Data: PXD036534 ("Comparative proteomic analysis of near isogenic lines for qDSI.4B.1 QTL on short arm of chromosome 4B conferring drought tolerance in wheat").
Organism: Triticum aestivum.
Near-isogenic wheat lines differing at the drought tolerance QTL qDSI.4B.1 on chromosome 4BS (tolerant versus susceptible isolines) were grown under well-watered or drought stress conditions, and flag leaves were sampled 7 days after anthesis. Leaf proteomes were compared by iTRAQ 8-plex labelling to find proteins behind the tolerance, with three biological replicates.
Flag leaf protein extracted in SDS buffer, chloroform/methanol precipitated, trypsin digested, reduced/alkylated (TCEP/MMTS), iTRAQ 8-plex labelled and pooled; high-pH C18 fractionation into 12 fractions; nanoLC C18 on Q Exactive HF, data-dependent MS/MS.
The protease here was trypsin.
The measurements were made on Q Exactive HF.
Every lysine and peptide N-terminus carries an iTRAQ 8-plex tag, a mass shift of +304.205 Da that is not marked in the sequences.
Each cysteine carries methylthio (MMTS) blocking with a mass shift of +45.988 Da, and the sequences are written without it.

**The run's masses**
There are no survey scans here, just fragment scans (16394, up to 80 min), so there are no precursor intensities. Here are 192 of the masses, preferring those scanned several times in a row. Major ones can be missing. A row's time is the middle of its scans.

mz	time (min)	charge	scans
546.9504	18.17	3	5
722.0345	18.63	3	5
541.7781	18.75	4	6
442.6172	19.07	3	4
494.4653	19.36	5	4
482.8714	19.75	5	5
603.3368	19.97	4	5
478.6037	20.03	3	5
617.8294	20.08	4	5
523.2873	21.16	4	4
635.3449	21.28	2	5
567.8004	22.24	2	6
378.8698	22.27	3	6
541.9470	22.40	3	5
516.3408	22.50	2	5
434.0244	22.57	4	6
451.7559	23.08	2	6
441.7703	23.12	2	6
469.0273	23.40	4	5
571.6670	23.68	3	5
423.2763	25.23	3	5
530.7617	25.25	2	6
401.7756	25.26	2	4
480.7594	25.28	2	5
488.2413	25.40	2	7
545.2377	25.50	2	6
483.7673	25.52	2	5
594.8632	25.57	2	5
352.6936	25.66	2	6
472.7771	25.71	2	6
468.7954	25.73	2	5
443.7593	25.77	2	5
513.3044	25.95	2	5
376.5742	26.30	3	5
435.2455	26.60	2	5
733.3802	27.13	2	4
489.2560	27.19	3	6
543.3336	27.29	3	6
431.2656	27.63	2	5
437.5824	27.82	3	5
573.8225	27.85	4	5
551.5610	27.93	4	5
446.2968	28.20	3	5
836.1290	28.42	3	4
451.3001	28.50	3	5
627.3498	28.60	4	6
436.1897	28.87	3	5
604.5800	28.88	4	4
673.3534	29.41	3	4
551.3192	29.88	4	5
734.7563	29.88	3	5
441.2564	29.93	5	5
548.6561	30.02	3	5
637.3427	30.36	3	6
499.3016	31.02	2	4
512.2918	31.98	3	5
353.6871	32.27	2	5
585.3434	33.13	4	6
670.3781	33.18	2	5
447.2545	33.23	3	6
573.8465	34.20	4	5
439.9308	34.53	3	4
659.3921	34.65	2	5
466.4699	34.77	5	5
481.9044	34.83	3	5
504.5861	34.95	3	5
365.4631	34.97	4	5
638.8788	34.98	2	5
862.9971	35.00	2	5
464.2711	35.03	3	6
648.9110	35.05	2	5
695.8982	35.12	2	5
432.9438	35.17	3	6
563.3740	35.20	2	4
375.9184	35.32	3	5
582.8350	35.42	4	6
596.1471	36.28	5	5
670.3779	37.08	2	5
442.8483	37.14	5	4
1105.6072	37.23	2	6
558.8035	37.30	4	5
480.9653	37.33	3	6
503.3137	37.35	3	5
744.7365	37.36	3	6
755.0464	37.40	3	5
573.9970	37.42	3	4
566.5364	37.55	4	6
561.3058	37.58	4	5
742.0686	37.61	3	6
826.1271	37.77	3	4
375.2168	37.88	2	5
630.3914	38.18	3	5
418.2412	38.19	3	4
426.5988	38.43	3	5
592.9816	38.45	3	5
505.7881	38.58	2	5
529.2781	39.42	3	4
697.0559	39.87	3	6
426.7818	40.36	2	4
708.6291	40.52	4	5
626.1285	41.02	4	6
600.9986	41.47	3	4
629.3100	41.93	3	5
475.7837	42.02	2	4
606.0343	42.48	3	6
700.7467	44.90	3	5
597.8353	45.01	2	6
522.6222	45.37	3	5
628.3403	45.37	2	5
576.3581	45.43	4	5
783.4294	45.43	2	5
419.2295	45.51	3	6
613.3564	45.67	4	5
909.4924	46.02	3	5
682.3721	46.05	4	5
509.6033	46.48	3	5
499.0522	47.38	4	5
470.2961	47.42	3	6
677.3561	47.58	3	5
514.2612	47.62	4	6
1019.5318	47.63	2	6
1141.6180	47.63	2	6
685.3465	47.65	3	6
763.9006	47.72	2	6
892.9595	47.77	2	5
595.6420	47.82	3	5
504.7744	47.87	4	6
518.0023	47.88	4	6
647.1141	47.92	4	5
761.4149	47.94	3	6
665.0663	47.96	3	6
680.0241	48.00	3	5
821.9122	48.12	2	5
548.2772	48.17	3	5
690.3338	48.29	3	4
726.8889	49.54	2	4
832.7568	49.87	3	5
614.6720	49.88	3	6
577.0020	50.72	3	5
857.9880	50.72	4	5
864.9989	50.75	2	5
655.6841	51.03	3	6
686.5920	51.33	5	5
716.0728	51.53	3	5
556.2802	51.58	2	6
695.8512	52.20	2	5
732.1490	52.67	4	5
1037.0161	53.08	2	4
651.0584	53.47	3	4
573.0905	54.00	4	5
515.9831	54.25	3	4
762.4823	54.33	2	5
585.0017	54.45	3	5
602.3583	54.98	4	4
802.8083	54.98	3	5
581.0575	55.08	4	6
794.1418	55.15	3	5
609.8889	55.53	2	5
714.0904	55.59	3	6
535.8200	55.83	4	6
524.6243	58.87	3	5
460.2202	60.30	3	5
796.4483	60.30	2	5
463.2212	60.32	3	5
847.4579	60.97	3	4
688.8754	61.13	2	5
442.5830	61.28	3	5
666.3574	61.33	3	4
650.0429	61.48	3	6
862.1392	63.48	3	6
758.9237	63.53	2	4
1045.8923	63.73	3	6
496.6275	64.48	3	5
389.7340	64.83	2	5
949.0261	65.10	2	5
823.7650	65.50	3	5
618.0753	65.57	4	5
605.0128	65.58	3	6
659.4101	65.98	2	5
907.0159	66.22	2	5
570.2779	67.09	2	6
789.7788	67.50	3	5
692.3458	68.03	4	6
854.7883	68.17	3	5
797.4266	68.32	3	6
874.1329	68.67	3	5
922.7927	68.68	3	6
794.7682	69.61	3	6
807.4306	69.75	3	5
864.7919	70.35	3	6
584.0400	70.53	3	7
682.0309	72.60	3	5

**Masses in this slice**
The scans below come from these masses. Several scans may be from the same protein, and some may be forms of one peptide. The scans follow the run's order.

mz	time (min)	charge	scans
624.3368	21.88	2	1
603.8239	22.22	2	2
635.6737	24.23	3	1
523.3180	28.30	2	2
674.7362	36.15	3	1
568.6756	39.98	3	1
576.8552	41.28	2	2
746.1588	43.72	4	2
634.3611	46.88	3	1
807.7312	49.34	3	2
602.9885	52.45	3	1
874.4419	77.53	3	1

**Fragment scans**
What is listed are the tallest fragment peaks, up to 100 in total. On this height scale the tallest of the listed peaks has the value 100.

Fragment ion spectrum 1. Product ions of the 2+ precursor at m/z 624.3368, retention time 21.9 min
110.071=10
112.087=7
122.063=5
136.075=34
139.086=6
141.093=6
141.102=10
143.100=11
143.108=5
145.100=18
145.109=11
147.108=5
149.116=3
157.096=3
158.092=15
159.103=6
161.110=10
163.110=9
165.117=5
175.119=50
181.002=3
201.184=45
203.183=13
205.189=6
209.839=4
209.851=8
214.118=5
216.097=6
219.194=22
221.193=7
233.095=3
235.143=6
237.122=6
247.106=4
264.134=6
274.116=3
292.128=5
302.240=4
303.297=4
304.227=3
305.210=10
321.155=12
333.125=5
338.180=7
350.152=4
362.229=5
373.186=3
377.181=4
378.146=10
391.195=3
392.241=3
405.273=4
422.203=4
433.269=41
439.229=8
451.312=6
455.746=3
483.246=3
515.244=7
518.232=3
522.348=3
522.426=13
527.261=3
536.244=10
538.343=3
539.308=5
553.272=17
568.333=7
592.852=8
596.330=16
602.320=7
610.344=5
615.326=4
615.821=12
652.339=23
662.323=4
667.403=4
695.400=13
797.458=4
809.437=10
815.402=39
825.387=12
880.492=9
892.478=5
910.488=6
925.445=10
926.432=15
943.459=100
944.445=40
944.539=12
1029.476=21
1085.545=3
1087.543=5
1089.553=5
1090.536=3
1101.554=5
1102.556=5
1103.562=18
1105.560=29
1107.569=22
Assigned peaks: 175.119 -> y1 +R, 338.180 -> y2 +Y, 439.229 -> y3 +T, 553.272 -> y4 +N, 652.339 -> y5 +V, 815.402 -> y6 +Y, 433.269 -> b1 +Q, 596.330 -> b2 +Y, 695.400 -> b3 +V, 809.437 -> b4 +N, 910.488 -> b5 +T, 158.092 -> y1-NH3, 321.155 -> y2-NH3, 422.203 -> y3-NH3, 536.244 -> y4-NH3, 892.478 -> b5-H2O, 405.273 -> a1, 568.333 -> a2, 667.403 -> a3, 615.326 -> parent-H2O²⁺, 615.821 -> parent-NH3²⁺, 377.181 -> int(YVN), 112.087 -> immonium R-NH3, 136.075 -> immonium Y, 305.210 -> whole tag
Rank 1: QYVNTYR (0.99)
From: 40S ribosomal protein S6 (LOC123044162, A0A2X0SLI3)

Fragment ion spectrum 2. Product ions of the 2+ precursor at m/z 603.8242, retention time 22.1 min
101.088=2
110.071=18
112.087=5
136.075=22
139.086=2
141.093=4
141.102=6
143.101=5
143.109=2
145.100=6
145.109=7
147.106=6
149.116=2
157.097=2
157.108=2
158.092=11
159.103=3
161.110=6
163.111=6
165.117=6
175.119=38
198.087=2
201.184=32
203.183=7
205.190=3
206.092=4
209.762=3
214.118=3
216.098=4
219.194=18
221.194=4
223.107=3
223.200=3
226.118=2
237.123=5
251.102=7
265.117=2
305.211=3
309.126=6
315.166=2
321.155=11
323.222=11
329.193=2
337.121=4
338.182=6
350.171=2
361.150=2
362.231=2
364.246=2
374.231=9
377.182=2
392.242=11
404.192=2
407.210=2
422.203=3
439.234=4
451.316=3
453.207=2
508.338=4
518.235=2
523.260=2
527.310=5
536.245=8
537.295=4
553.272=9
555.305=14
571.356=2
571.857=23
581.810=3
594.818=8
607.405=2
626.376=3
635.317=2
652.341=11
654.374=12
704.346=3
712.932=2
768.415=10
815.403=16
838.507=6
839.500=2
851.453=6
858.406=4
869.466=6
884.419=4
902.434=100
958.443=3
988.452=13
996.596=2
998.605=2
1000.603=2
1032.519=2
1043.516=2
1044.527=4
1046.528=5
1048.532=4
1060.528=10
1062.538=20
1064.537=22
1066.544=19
Assigned peaks: 175.119 -> y1 +R, 338.182 -> y2 +Y, 439.234 -> y3 +T, 553.272 -> y4 +N, 652.341 -> y5 +V, 815.403 -> y6 +Y, 392.242 -> b1 +S, 555.305 -> b2 +Y, 654.374 -> b3 +V, 768.415 -> b4 +N, 869.466 -> b5 +T, 1032.519 -> b6 +Y, 157.108 -> y1-H2O, 158.092 -> y1-NH3, 321.155 -> y2-NH3, 422.203 -> y3-NH3, 536.245 -> y4-NH3, 635.317 -> y5-NH3, 537.295 -> b2-H2O, 851.453 -> b5-H2O, 364.246 -> a1, 527.310 -> a2, 626.376 -> a3, 594.818 -> parent-H2O²⁺, 315.166 -> int(VNT), 377.182 -> int(YVN), 112.087 -> immonium R-NH3, 136.075 -> immonium Y, 305.211 -> whole tag
Rank 1: SYVNTYR (0.99)
From: a variant or close relative of 40S ribosomal protein S6 (LOC123044162, A0A2X0SLI3)

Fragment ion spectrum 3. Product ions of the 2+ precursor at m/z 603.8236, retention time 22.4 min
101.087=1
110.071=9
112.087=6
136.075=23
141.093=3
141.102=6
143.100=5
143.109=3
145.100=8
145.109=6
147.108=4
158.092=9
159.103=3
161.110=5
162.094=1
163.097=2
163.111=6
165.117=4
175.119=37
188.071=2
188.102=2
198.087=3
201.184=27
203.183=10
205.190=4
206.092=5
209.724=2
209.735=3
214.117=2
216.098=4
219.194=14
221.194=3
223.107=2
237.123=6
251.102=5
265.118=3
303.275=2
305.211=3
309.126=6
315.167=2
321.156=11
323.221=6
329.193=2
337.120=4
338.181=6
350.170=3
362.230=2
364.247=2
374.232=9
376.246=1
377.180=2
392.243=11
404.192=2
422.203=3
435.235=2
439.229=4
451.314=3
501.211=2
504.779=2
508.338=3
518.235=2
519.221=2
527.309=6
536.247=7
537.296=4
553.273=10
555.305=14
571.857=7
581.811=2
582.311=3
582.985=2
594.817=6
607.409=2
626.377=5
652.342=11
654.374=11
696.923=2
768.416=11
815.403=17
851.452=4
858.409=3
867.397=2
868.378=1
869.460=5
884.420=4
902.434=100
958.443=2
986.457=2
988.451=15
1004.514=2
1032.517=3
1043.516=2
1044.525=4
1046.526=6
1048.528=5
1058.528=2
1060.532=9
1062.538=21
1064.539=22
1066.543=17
The same precursor as scan 2 and at about the same time. Shared peaks include scan 2's b5, b6, y1, y2, y3, y4, y5 and y6.
Assigned peaks: 175.119 -> y1 +R, 338.181 -> y2 +Y, 439.229 -> y3 +T, 553.273 -> y4 +N, 652.342 -> y5 +V, 815.403 -> y6 +Y, 392.243 -> b1 +S, 555.305 -> b2 +Y, 654.374 -> b3 +V, 768.416 -> b4 +N, 869.460 -> b5 +T, 1032.517 -> b6 +Y, 158.092 -> y1-NH3, 321.156 -> y2-NH3, 422.203 -> y3-NH3, 536.247 -> y4-NH3, 537.296 -> b2-H2O, 851.452 -> b5-H2O, 364.247 -> a1, 527.309 -> a2, 626.377 -> a3, 594.817 -> parent-H2O²⁺, 315.167 -> int(VNT), 377.180 -> int(YVN), 112.087 -> immonium R-NH3, 136.075 -> immonium Y, 305.211 -> whole tag
Rank 1: SYVNTYR (0.99)
From: a variant or close relative of 40S ribosomal protein S6 (LOC123044162, A0A2X0SLI3)

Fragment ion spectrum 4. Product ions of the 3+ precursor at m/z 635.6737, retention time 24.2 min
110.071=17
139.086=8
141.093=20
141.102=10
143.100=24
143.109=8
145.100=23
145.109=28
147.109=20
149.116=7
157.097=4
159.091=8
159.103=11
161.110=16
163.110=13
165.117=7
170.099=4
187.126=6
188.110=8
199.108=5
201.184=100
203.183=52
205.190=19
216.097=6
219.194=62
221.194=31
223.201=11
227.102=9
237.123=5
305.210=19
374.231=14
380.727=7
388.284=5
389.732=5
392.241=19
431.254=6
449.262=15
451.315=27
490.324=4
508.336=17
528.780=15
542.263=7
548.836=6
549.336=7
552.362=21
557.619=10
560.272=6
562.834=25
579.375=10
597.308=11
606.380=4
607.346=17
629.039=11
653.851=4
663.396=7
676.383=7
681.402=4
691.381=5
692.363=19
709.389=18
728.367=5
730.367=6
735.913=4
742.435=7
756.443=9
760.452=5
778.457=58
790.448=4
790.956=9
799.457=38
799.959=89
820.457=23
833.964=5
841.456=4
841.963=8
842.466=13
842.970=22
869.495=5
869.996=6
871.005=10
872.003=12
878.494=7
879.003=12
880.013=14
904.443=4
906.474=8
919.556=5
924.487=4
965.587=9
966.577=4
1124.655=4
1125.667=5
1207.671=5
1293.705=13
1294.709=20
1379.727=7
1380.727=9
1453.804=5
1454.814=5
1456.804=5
Assigned peaks: -
Rank 1: not identified

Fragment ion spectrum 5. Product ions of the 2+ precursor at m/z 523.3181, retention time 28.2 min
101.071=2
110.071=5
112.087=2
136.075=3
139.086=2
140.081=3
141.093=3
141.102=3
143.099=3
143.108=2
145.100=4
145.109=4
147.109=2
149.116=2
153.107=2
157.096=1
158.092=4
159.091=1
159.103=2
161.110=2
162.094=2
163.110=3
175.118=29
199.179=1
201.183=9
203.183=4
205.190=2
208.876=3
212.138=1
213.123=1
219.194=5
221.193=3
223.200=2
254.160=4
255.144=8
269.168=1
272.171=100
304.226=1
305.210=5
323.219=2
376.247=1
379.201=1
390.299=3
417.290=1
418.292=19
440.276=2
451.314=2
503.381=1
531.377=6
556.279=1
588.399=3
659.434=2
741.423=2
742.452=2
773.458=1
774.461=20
Assigned peaks: 175.118 -> y1 +R, 272.171 -> y2 +P, 418.292 -> b1 +L, 531.377 -> b2 +I, 588.399 -> b3 +G, 659.434 -> b4 +A, 774.461 -> b5 +D, 158.092 -> y1-NH3, 254.160 -> y2-H2O, 255.144 -> y2-NH3, 390.299 -> a1, 503.381 -> a2, 112.087 -> immonium R-NH3, 305.210 -> whole tag
Rank 1: LIGADPR (0.95)
From: cysteine desulfurase (CFC21_065631, A0A9R1KLP9)

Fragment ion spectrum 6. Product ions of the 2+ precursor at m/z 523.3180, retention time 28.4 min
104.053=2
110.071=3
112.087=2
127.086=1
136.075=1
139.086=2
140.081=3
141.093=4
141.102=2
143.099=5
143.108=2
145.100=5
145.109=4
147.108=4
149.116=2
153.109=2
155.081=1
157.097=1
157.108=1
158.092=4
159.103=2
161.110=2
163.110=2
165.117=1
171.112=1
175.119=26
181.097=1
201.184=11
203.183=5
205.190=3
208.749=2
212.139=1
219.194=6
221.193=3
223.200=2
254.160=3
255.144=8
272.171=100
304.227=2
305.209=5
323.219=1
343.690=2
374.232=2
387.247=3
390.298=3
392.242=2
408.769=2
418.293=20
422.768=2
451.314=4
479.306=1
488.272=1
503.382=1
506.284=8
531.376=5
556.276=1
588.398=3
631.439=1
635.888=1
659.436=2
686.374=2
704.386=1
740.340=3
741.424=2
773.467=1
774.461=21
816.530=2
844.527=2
The same precursor as scan 5 and at about the same time. The peaks in common include scan 5's b1, b2, b3, b4, b5, y1 and y2.
Assigned peaks: 175.119 -> y1 +R, 272.171 -> y2 +P, 418.293 -> b1 +L, 531.376 -> b2 +I, 588.398 -> b3 +G, 659.436 -> b4 +A, 774.461 -> b5 +D, 157.108 -> y1-H2O, 158.092 -> y1-NH3, 254.160 -> y2-H2O, 255.144 -> y2-NH3, 390.298 -> a1, 503.382 -> a2, 631.439 -> a4, 171.112 -> int(IG), 112.087 -> immonium R-NH3, 305.209 -> whole tag
Rank 1: LIGADPR (0.98)
From: cysteine desulfurase (CFC21_065631, A0A9R1KLP9)

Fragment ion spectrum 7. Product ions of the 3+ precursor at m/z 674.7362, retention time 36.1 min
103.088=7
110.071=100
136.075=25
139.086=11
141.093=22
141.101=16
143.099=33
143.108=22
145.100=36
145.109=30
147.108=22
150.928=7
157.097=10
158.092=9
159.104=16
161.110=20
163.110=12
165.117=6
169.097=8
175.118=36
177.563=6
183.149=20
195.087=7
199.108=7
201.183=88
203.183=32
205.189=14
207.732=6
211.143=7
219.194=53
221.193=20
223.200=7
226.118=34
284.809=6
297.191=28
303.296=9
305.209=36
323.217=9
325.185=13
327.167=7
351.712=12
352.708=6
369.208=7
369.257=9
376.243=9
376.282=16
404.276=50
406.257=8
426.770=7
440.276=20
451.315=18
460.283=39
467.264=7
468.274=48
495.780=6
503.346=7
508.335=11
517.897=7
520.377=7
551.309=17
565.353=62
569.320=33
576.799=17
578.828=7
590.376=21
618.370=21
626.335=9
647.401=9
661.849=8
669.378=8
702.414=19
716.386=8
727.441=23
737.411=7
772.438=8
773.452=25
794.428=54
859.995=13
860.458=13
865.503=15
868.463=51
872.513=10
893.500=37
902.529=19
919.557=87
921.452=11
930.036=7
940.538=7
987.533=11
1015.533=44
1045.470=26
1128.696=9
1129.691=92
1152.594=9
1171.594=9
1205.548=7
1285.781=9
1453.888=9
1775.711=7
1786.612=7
Assigned peaks: 175.118 -> y1 +R, 919.557 -> y5, 460.283 -> y5²⁺, 1129.691 -> y7 +PI, 565.353 -> y7²⁺, 1285.781 -> y9 +GV, 727.441 -> y11²⁺ +PA, 468.274 -> b1 +Y, 569.320 -> b2 +T, 737.411 -> b4 +PA, 794.428 -> b5 +G, 893.500 -> b6 +V, 158.092 -> y1-NH3, 902.529 -> y5-NH3, 551.309 -> b2-H2O, 440.276 -> a1, 865.503 -> a6, 226.118 -> int(PAG), 325.185 -> int(PAGV), 327.167 -> int(TPAG), 136.075 -> immonium Y, 305.209 -> whole tag
Rank 1: YTPAGVPIPTNKR (0.99)
From: Glutamine synthetase (LOC123128319, Q45NB7)

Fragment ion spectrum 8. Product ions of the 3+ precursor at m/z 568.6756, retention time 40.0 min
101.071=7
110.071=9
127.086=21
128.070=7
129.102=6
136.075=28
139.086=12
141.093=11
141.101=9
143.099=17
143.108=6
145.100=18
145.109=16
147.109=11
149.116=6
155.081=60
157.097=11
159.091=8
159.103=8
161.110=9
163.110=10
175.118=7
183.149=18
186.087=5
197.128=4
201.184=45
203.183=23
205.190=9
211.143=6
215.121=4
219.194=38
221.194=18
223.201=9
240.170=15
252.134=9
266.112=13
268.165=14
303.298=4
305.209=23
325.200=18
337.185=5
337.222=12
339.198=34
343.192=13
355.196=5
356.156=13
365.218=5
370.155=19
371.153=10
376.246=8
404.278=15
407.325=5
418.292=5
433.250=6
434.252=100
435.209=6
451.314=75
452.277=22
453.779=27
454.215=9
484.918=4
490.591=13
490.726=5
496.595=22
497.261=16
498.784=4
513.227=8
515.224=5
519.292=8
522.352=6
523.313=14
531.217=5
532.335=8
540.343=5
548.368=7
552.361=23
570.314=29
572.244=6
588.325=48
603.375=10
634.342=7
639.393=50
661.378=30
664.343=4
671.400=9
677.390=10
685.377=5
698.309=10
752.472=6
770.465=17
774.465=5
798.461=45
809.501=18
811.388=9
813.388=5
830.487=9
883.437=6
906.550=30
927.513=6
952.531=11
Assigned peaks: 451.314 -> y1 +K, 552.361 -> y2 +T, 639.393 -> y3 +S, 752.472 -> y4 +I, 809.501 -> y5 +G, 906.550 -> y6 +P, 453.779 -> y6²⁺, 434.252 -> b1 +E, 588.325 -> b3 +PG, 685.377 -> b4 +P, 798.461 -> b5 +L, 952.531 -> b7 +PG, 570.314 -> b3-H2O, 770.465 -> a5, 252.134 -> int(PGP), 268.165 -> int(GPL), 355.196 -> int(PGIS), 365.218 -> int(PGPL), 519.292 -> int(PGPLPG), 305.209 -> whole tag
Rank 1: EPGPLPGISTK (0.99)
From: lactoylglutathione lyase (A0A3B5YVZ6)

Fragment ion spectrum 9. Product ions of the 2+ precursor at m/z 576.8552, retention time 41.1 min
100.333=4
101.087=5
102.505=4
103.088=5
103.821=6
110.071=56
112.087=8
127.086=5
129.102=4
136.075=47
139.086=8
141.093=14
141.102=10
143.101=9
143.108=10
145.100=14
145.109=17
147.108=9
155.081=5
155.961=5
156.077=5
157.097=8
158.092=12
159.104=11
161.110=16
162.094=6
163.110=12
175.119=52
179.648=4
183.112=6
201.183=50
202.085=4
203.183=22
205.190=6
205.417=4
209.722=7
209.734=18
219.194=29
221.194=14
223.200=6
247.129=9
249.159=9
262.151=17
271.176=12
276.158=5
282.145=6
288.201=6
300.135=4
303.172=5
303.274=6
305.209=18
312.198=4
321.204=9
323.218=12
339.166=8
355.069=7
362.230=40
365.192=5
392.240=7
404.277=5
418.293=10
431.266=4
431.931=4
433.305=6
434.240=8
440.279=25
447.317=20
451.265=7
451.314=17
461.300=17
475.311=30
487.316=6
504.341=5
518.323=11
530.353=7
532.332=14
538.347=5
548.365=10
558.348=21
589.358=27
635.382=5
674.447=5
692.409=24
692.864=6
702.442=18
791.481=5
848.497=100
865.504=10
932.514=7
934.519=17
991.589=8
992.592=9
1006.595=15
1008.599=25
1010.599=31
Assigned peaks: 175.119 -> y1 +R, 288.201 -> y2 +L, 451.265 -> y3 +Y, 635.382 -> y5 +AL, 692.409 -> y6 +G, 791.481 -> y7 +V, 362.230 -> b1 +G, 461.300 -> b2 +V, 518.323 -> b3 +G, 589.358 -> b4 +A, 702.442 -> b5 +L, 865.504 -> b6 +Y, 158.092 -> y1-NH3, 271.176 -> y2-NH3, 434.240 -> y3-NH3, 433.305 -> a2, 674.447 -> a5, 112.087 -> immonium R-NH3, 136.075 -> immonium Y, 305.209 -> whole tag
Rank 1: GVGALYLR (0.98)
From: cysteine desulfurase (CFC21_065631, A0A9R1KLP9)

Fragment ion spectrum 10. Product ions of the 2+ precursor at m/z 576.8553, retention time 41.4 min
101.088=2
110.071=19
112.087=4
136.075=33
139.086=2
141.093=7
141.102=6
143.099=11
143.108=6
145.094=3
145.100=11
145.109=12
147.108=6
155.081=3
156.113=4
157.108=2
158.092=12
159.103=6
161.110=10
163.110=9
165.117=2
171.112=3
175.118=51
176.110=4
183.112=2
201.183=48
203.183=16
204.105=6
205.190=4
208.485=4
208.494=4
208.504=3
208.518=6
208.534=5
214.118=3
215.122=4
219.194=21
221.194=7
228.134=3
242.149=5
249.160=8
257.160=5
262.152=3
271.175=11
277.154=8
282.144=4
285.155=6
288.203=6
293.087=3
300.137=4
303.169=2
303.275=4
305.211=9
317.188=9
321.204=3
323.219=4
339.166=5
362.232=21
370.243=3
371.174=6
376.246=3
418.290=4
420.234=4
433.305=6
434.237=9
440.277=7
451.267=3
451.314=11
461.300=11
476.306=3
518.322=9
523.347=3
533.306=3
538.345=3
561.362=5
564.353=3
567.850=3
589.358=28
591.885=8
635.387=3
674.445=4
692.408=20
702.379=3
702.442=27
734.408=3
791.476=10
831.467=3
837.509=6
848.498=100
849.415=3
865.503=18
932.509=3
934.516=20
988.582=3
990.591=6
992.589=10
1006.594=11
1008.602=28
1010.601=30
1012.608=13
Same precursor as scan 9 and at about the same time. Shared peaks include that scan's b5, b6, y1, y2, y3, y5, y6 and y7.
Assigned peaks: 175.118 -> y1 +R, 288.203 -> y2 +L, 451.267 -> y3 +Y, 564.353 -> y4 +L, 635.387 -> y5 +A, 692.408 -> y6 +G, 791.476 -> y7 +V, 362.232 -> b1 +G, 461.300 -> b2 +V, 518.322 -> b3 +G, 589.358 -> b4 +A, 702.442 -> b5 +L, 865.503 -> b6 +Y, 157.108 -> y1-H2O, 158.092 -> y1-NH3, 271.175 -> y2-NH3, 434.237 -> y3-NH3, 433.305 -> a2, 561.362 -> a4, 674.445 -> a5, 837.509 -> a6, 567.850 -> parent-H2O²⁺, 228.134 -> int(VGA), 242.149 -> int(GAL), 112.087 -> immonium R-NH3, 136.075 -> immonium Y, 305.211 -> whole tag
Rank 1: GVGALYLR (0.98)
From: cysteine desulfurase (CFC21_065631, A0A9R1KLP9)

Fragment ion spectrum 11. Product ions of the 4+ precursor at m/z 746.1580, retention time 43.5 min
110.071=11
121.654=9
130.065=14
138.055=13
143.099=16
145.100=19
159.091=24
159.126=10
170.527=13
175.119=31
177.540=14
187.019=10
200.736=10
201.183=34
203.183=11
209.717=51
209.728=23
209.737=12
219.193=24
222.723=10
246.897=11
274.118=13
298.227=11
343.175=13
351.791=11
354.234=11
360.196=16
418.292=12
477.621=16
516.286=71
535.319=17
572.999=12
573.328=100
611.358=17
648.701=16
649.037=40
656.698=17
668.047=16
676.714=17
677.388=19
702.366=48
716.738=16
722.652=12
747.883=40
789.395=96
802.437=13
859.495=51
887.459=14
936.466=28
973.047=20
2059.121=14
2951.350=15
Assigned peaks: 175.119 -> y1 +R, 360.196 -> y3 +AN, 516.286 -> y5 +GV, 702.366 -> y6 +W, 789.395 -> y7 +S, 936.466 -> y8 +F, 477.621 -> b7³⁺, 859.495 -> b10²⁺ +TAD, 573.328 -> b10³⁺, 973.047 -> b12²⁺ +IN, 649.037 -> b12³⁺, 343.175 -> y3-NH3, 274.118 -> int(SW), 110.071 -> immonium H, 159.091 -> immonium W
Rank 1: RLTGKHETADINTFSWGVANR (0.90)
From: Glutamine synthetase (LOC123128319, Q45NB7)

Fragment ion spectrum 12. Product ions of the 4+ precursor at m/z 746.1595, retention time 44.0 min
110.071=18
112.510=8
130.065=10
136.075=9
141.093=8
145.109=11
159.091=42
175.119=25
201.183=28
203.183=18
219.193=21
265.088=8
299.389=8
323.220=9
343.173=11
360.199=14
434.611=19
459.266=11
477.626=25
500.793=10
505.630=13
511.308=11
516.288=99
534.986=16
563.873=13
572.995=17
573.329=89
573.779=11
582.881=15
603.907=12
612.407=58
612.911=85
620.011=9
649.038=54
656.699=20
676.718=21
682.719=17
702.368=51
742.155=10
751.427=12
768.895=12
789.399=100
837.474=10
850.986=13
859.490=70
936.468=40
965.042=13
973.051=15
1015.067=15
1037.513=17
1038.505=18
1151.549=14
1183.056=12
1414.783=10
Same precursor as scan 11 and at about the same time. Recurring here: that scan's b12²⁺, b12³⁺, y1, y3, y5, y6, y7 and y8.
Assigned peaks: 175.119 -> y1 +R, 360.199 -> y3 +AN, 459.266 -> y4 +V, 516.288 -> y5 +G, 702.368 -> y6 +W, 789.399 -> y7 +S, 936.468 -> y8 +F, 1037.513 -> y9 +T, 1151.549 -> y10 +N, 582.881 -> b5²⁺, 434.611 -> b6³⁺ +H, 477.626 -> b7³⁺ +E, 511.308 -> b8³⁺ +T, 534.986 -> b9³⁺ +A, 859.490 -> b10²⁺ +D, 573.329 -> b10³⁺, 973.051 -> b12²⁺ +IN, 649.038 -> b12³⁺, 682.719 -> b13³⁺ +T, 343.173 -> y3-NH3, 850.986 -> b10-NH3²⁺, 1015.067 -> b13-NH3²⁺, 110.071 -> immonium H, 159.091 -> immonium W
Rank 1: RLTGKHETADINTFSWGVANR (0.99)
From: Glutamine synthetase (LOC123128319, Q45NB7)

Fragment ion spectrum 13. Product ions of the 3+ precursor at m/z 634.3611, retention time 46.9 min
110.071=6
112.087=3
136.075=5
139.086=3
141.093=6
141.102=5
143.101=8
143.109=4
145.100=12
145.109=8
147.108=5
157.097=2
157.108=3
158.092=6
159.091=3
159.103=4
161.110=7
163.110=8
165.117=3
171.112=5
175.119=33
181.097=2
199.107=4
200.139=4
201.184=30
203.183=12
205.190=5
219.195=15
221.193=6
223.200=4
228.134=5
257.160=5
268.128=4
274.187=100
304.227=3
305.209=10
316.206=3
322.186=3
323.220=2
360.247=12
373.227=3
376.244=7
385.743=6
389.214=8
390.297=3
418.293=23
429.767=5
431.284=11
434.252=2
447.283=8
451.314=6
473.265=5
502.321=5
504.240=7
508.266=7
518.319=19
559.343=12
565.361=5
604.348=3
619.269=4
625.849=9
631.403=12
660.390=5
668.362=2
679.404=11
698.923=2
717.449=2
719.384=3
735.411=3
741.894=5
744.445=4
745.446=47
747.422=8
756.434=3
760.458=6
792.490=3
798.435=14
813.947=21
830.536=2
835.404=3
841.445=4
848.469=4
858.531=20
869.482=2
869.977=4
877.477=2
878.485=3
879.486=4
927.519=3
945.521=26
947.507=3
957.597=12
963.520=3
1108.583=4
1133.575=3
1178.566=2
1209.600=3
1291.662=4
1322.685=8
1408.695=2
Assigned peaks: 175.119 -> y1 +R, 274.187 -> y2 +V, 389.214 -> y3 +D, 504.240 -> y4 +D, 619.269 -> y5 +D, 1108.583 -> y7 +GK, 668.362 -> y9²⁺ +NL, 741.894 -> y10²⁺ +F, 418.293 -> b1 +L, 565.361 -> b2 +F, 679.404 -> b3 +N, 792.490 -> b4 +L, 698.923 -> b7²⁺ +GKD, 756.434 -> b8²⁺ +D, 813.947 -> b9²⁺ +D, 157.108 -> y1-H2O, 158.092 -> y1-NH3, 257.160 -> y2-NH3, 390.297 -> a1, 717.449 -> int(NLGK), 112.087 -> immonium R-NH3
Rank 1: LFNLGKDDDVR isolated at M+1 (0.99)
From: 40S ribosomal protein S6 (LOC123044162, A0A2X0SLI3)

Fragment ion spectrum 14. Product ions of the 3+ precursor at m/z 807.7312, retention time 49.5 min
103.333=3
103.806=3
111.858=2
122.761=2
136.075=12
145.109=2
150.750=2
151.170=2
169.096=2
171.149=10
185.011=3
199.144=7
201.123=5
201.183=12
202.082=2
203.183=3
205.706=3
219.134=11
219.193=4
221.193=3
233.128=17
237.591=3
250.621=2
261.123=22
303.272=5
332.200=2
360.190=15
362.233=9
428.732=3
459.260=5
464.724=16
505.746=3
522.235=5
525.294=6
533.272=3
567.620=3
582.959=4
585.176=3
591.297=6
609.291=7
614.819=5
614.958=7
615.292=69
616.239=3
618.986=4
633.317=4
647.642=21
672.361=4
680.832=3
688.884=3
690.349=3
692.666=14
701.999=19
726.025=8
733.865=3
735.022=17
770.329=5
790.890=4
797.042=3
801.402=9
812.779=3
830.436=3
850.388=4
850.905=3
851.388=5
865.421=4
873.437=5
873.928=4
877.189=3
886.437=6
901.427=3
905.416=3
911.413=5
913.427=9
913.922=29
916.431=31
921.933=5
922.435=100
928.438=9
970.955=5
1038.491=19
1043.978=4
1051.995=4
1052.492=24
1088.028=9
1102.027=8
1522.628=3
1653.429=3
Assigned peaks: 219.134 -> y2 +VT, 362.233 -> b1 +G, 525.294 -> b2 +Y, 672.361 -> b3 +F, 801.402 -> b4 +E, 916.431 -> b5 +D, 614.819 -> b7²⁺ +RR, 922.435 -> b13²⁺, 970.955 -> b14²⁺ +P, 1052.492 -> b15²⁺ +Y, 1102.027 -> b16²⁺ +V, 201.123 -> y2-H2O, 690.349 -> b9-NH3²⁺, 733.865 -> b10-NH3²⁺, 790.890 -> b11-NH3²⁺, 913.427 -> b13-H2O²⁺, 913.922 -> b13-NH3²⁺, 1043.978 -> b15-NH3²⁺, 360.190 -> int(PYV), 459.260 -> int(PYVV), 616.239 -> int(PASNMD), 136.075 -> immonium Y
Rank 1: GYFEDRRPASNMDPYVVT (0.99)
From: Glutamine synthetase (LOC123128319, Q45NB7)

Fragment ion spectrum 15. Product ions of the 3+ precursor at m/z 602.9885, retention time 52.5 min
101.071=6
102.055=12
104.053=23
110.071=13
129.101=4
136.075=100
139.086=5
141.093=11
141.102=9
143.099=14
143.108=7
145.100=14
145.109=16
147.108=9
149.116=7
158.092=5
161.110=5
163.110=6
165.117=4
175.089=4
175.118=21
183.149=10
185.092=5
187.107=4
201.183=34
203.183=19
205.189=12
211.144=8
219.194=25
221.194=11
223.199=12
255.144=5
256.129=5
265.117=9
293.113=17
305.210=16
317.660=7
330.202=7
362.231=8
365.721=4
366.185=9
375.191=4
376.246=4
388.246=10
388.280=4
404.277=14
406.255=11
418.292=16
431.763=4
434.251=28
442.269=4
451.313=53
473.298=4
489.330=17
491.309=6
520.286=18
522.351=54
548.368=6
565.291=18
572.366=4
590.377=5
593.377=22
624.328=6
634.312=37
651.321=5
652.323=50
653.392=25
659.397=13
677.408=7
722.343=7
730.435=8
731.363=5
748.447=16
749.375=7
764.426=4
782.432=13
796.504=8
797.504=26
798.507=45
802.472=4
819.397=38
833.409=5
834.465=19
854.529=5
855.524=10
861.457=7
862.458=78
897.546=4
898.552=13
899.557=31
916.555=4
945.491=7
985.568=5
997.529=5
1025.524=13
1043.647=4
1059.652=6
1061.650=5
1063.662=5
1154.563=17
Assigned peaks: 451.313 -> y1 +K, 522.351 -> y2 +A, 653.392 -> y3 +M, 782.432 -> y4 +E, 945.491 -> y5 +Y, 434.251 -> b1 +E, 565.291 -> b2 +M, 652.323 -> b3 +S, 749.375 -> b4 +P, 862.458 -> b5 +L, 1025.524 -> b6 +Y, 1154.563 -> b7 +E, 764.426 -> y4-H2O, 634.312 -> b3-H2O, 731.363 -> b4-H2O, 406.255 -> a1, 624.328 -> a3, 834.465 -> a5, 997.529 -> a6, 102.055 -> immonium E, 104.053 -> immonium M, 136.075 -> immonium Y, 305.210 -> whole tag
Rank 1: EMSPLYEMAK (0.99)
From: cysteine desulfurase (CFC21_065631, A0A9R1KLP9)

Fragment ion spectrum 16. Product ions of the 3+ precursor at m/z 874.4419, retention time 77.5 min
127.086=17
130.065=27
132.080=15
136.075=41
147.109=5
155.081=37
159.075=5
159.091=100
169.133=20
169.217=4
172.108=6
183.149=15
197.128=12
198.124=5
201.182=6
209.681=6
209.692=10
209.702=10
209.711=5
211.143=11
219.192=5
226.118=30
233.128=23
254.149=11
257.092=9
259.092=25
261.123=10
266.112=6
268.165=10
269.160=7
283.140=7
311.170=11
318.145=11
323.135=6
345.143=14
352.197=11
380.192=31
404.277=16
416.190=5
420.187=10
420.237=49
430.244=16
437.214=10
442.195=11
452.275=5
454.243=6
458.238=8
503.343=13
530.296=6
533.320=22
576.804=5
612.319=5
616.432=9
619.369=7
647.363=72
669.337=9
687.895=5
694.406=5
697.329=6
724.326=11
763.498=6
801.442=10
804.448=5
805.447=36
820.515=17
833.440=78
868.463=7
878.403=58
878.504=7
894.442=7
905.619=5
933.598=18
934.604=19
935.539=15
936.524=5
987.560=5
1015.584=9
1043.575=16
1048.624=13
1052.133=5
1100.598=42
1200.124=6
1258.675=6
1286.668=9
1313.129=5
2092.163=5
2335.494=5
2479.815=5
Assigned peaks: 345.143 -> y2 +YY, 442.195 -> y3 +P, 724.326 -> y6 +PQG, 878.403 -> y8 +PG, 420.237 -> b1 +D, 533.320 -> b2 +I, 647.363 -> b3 +N, 833.440 -> b4 +W, 1043.575 -> b6 +PL, 1100.598 -> b7 +G, 1286.668 -> b8 +W, 619.369 -> a3, 805.447 -> a4, 1015.584 -> a6, 1258.675 -> a8, 127.086 -> int(PG-CO), 155.081 -> int(PG), 169.133 -> int(PV-CO), 183.149 -> int(PL-CO), 197.128 -> int(PV), 198.124 -> int(PQ-CO), 211.143 -> int(PL), 226.118 -> int(PQ), 233.128 -> int(PY-CO), 254.149 -> int(PVG), 261.123 -> int(PY), 268.165 -> int(PLG), 283.140 -> int(GPQ), 311.170 -> int(PVGG), 318.145 -> int(GPY), 380.192 -> int(PGPQ), 437.214 -> int(PGPQG), 454.243 -> int(WPLG), 458.238 -> int(PVGGF), 136.075 -> immonium Y, 159.091 -> immonium W
Rank 1: DINWPLGWPVGGFPGPQGPYY (0.99)
From: Glutamine synthetase (LOC123128319, Q45NB7)

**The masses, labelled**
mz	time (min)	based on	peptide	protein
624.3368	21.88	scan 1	QYVNTYR	40S ribosomal protein S6 (A0A2X0SLI3)
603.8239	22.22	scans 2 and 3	SYVNTYR	a variant or close relative of 40S ribosomal protein S6 (A0A2X0SLI3)
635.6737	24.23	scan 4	unassigned	-
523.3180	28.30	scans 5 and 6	LIGADPR	cysteine desulfurase (A0A9R1KLP9)
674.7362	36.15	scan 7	YTPAGVPIPTNKR	Glutamine synthetase (Q45NB7)
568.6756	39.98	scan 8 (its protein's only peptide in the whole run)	EPGPLPGISTK	lactoylglutathione lyase (A0A3B5YVZ6) (rests on one peptide)
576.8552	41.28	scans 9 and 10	GVGALYLR	cysteine desulfurase (A0A9R1KLP9)
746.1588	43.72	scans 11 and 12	RLTGKHETADINTFSWGVANR	Glutamine synthetase (Q45NB7)
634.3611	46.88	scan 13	LFNLGKDDDVR isolated at M+1	40S ribosomal protein S6 (A0A2X0SLI3)
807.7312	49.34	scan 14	GYFEDRRPASNMDPYVVT	Glutamine synthetase (Q45NB7)
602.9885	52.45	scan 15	EMSPLYEMAK	cysteine desulfurase (A0A9R1KLP9)
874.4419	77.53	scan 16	DINWPLGWPVGGFPGPQGPYY	Glutamine synthetase (Q45NB7)

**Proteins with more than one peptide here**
- Scans 1, 2, 3 and 13: 3 peptides of 40S ribosomal protein S6 (LOC123044162, A0A2X0SLI3) or of its close relatives.
- Scans 5, 6, 9, 10 and 15: 3 peptides of cysteine desulfurase (CFC21_065631, A0A9R1KLP9). These scans cover residues 37-43, 188-195 and 329-338 of its 351 residues.
- Scans 7, 11, 12, 14 and 16: 4 peptides of Glutamine synthetase (LOC123128319, Q45NB7). These scans cover residues 95-107, 138-158, 291-311 and 327-344 of its 356 residues.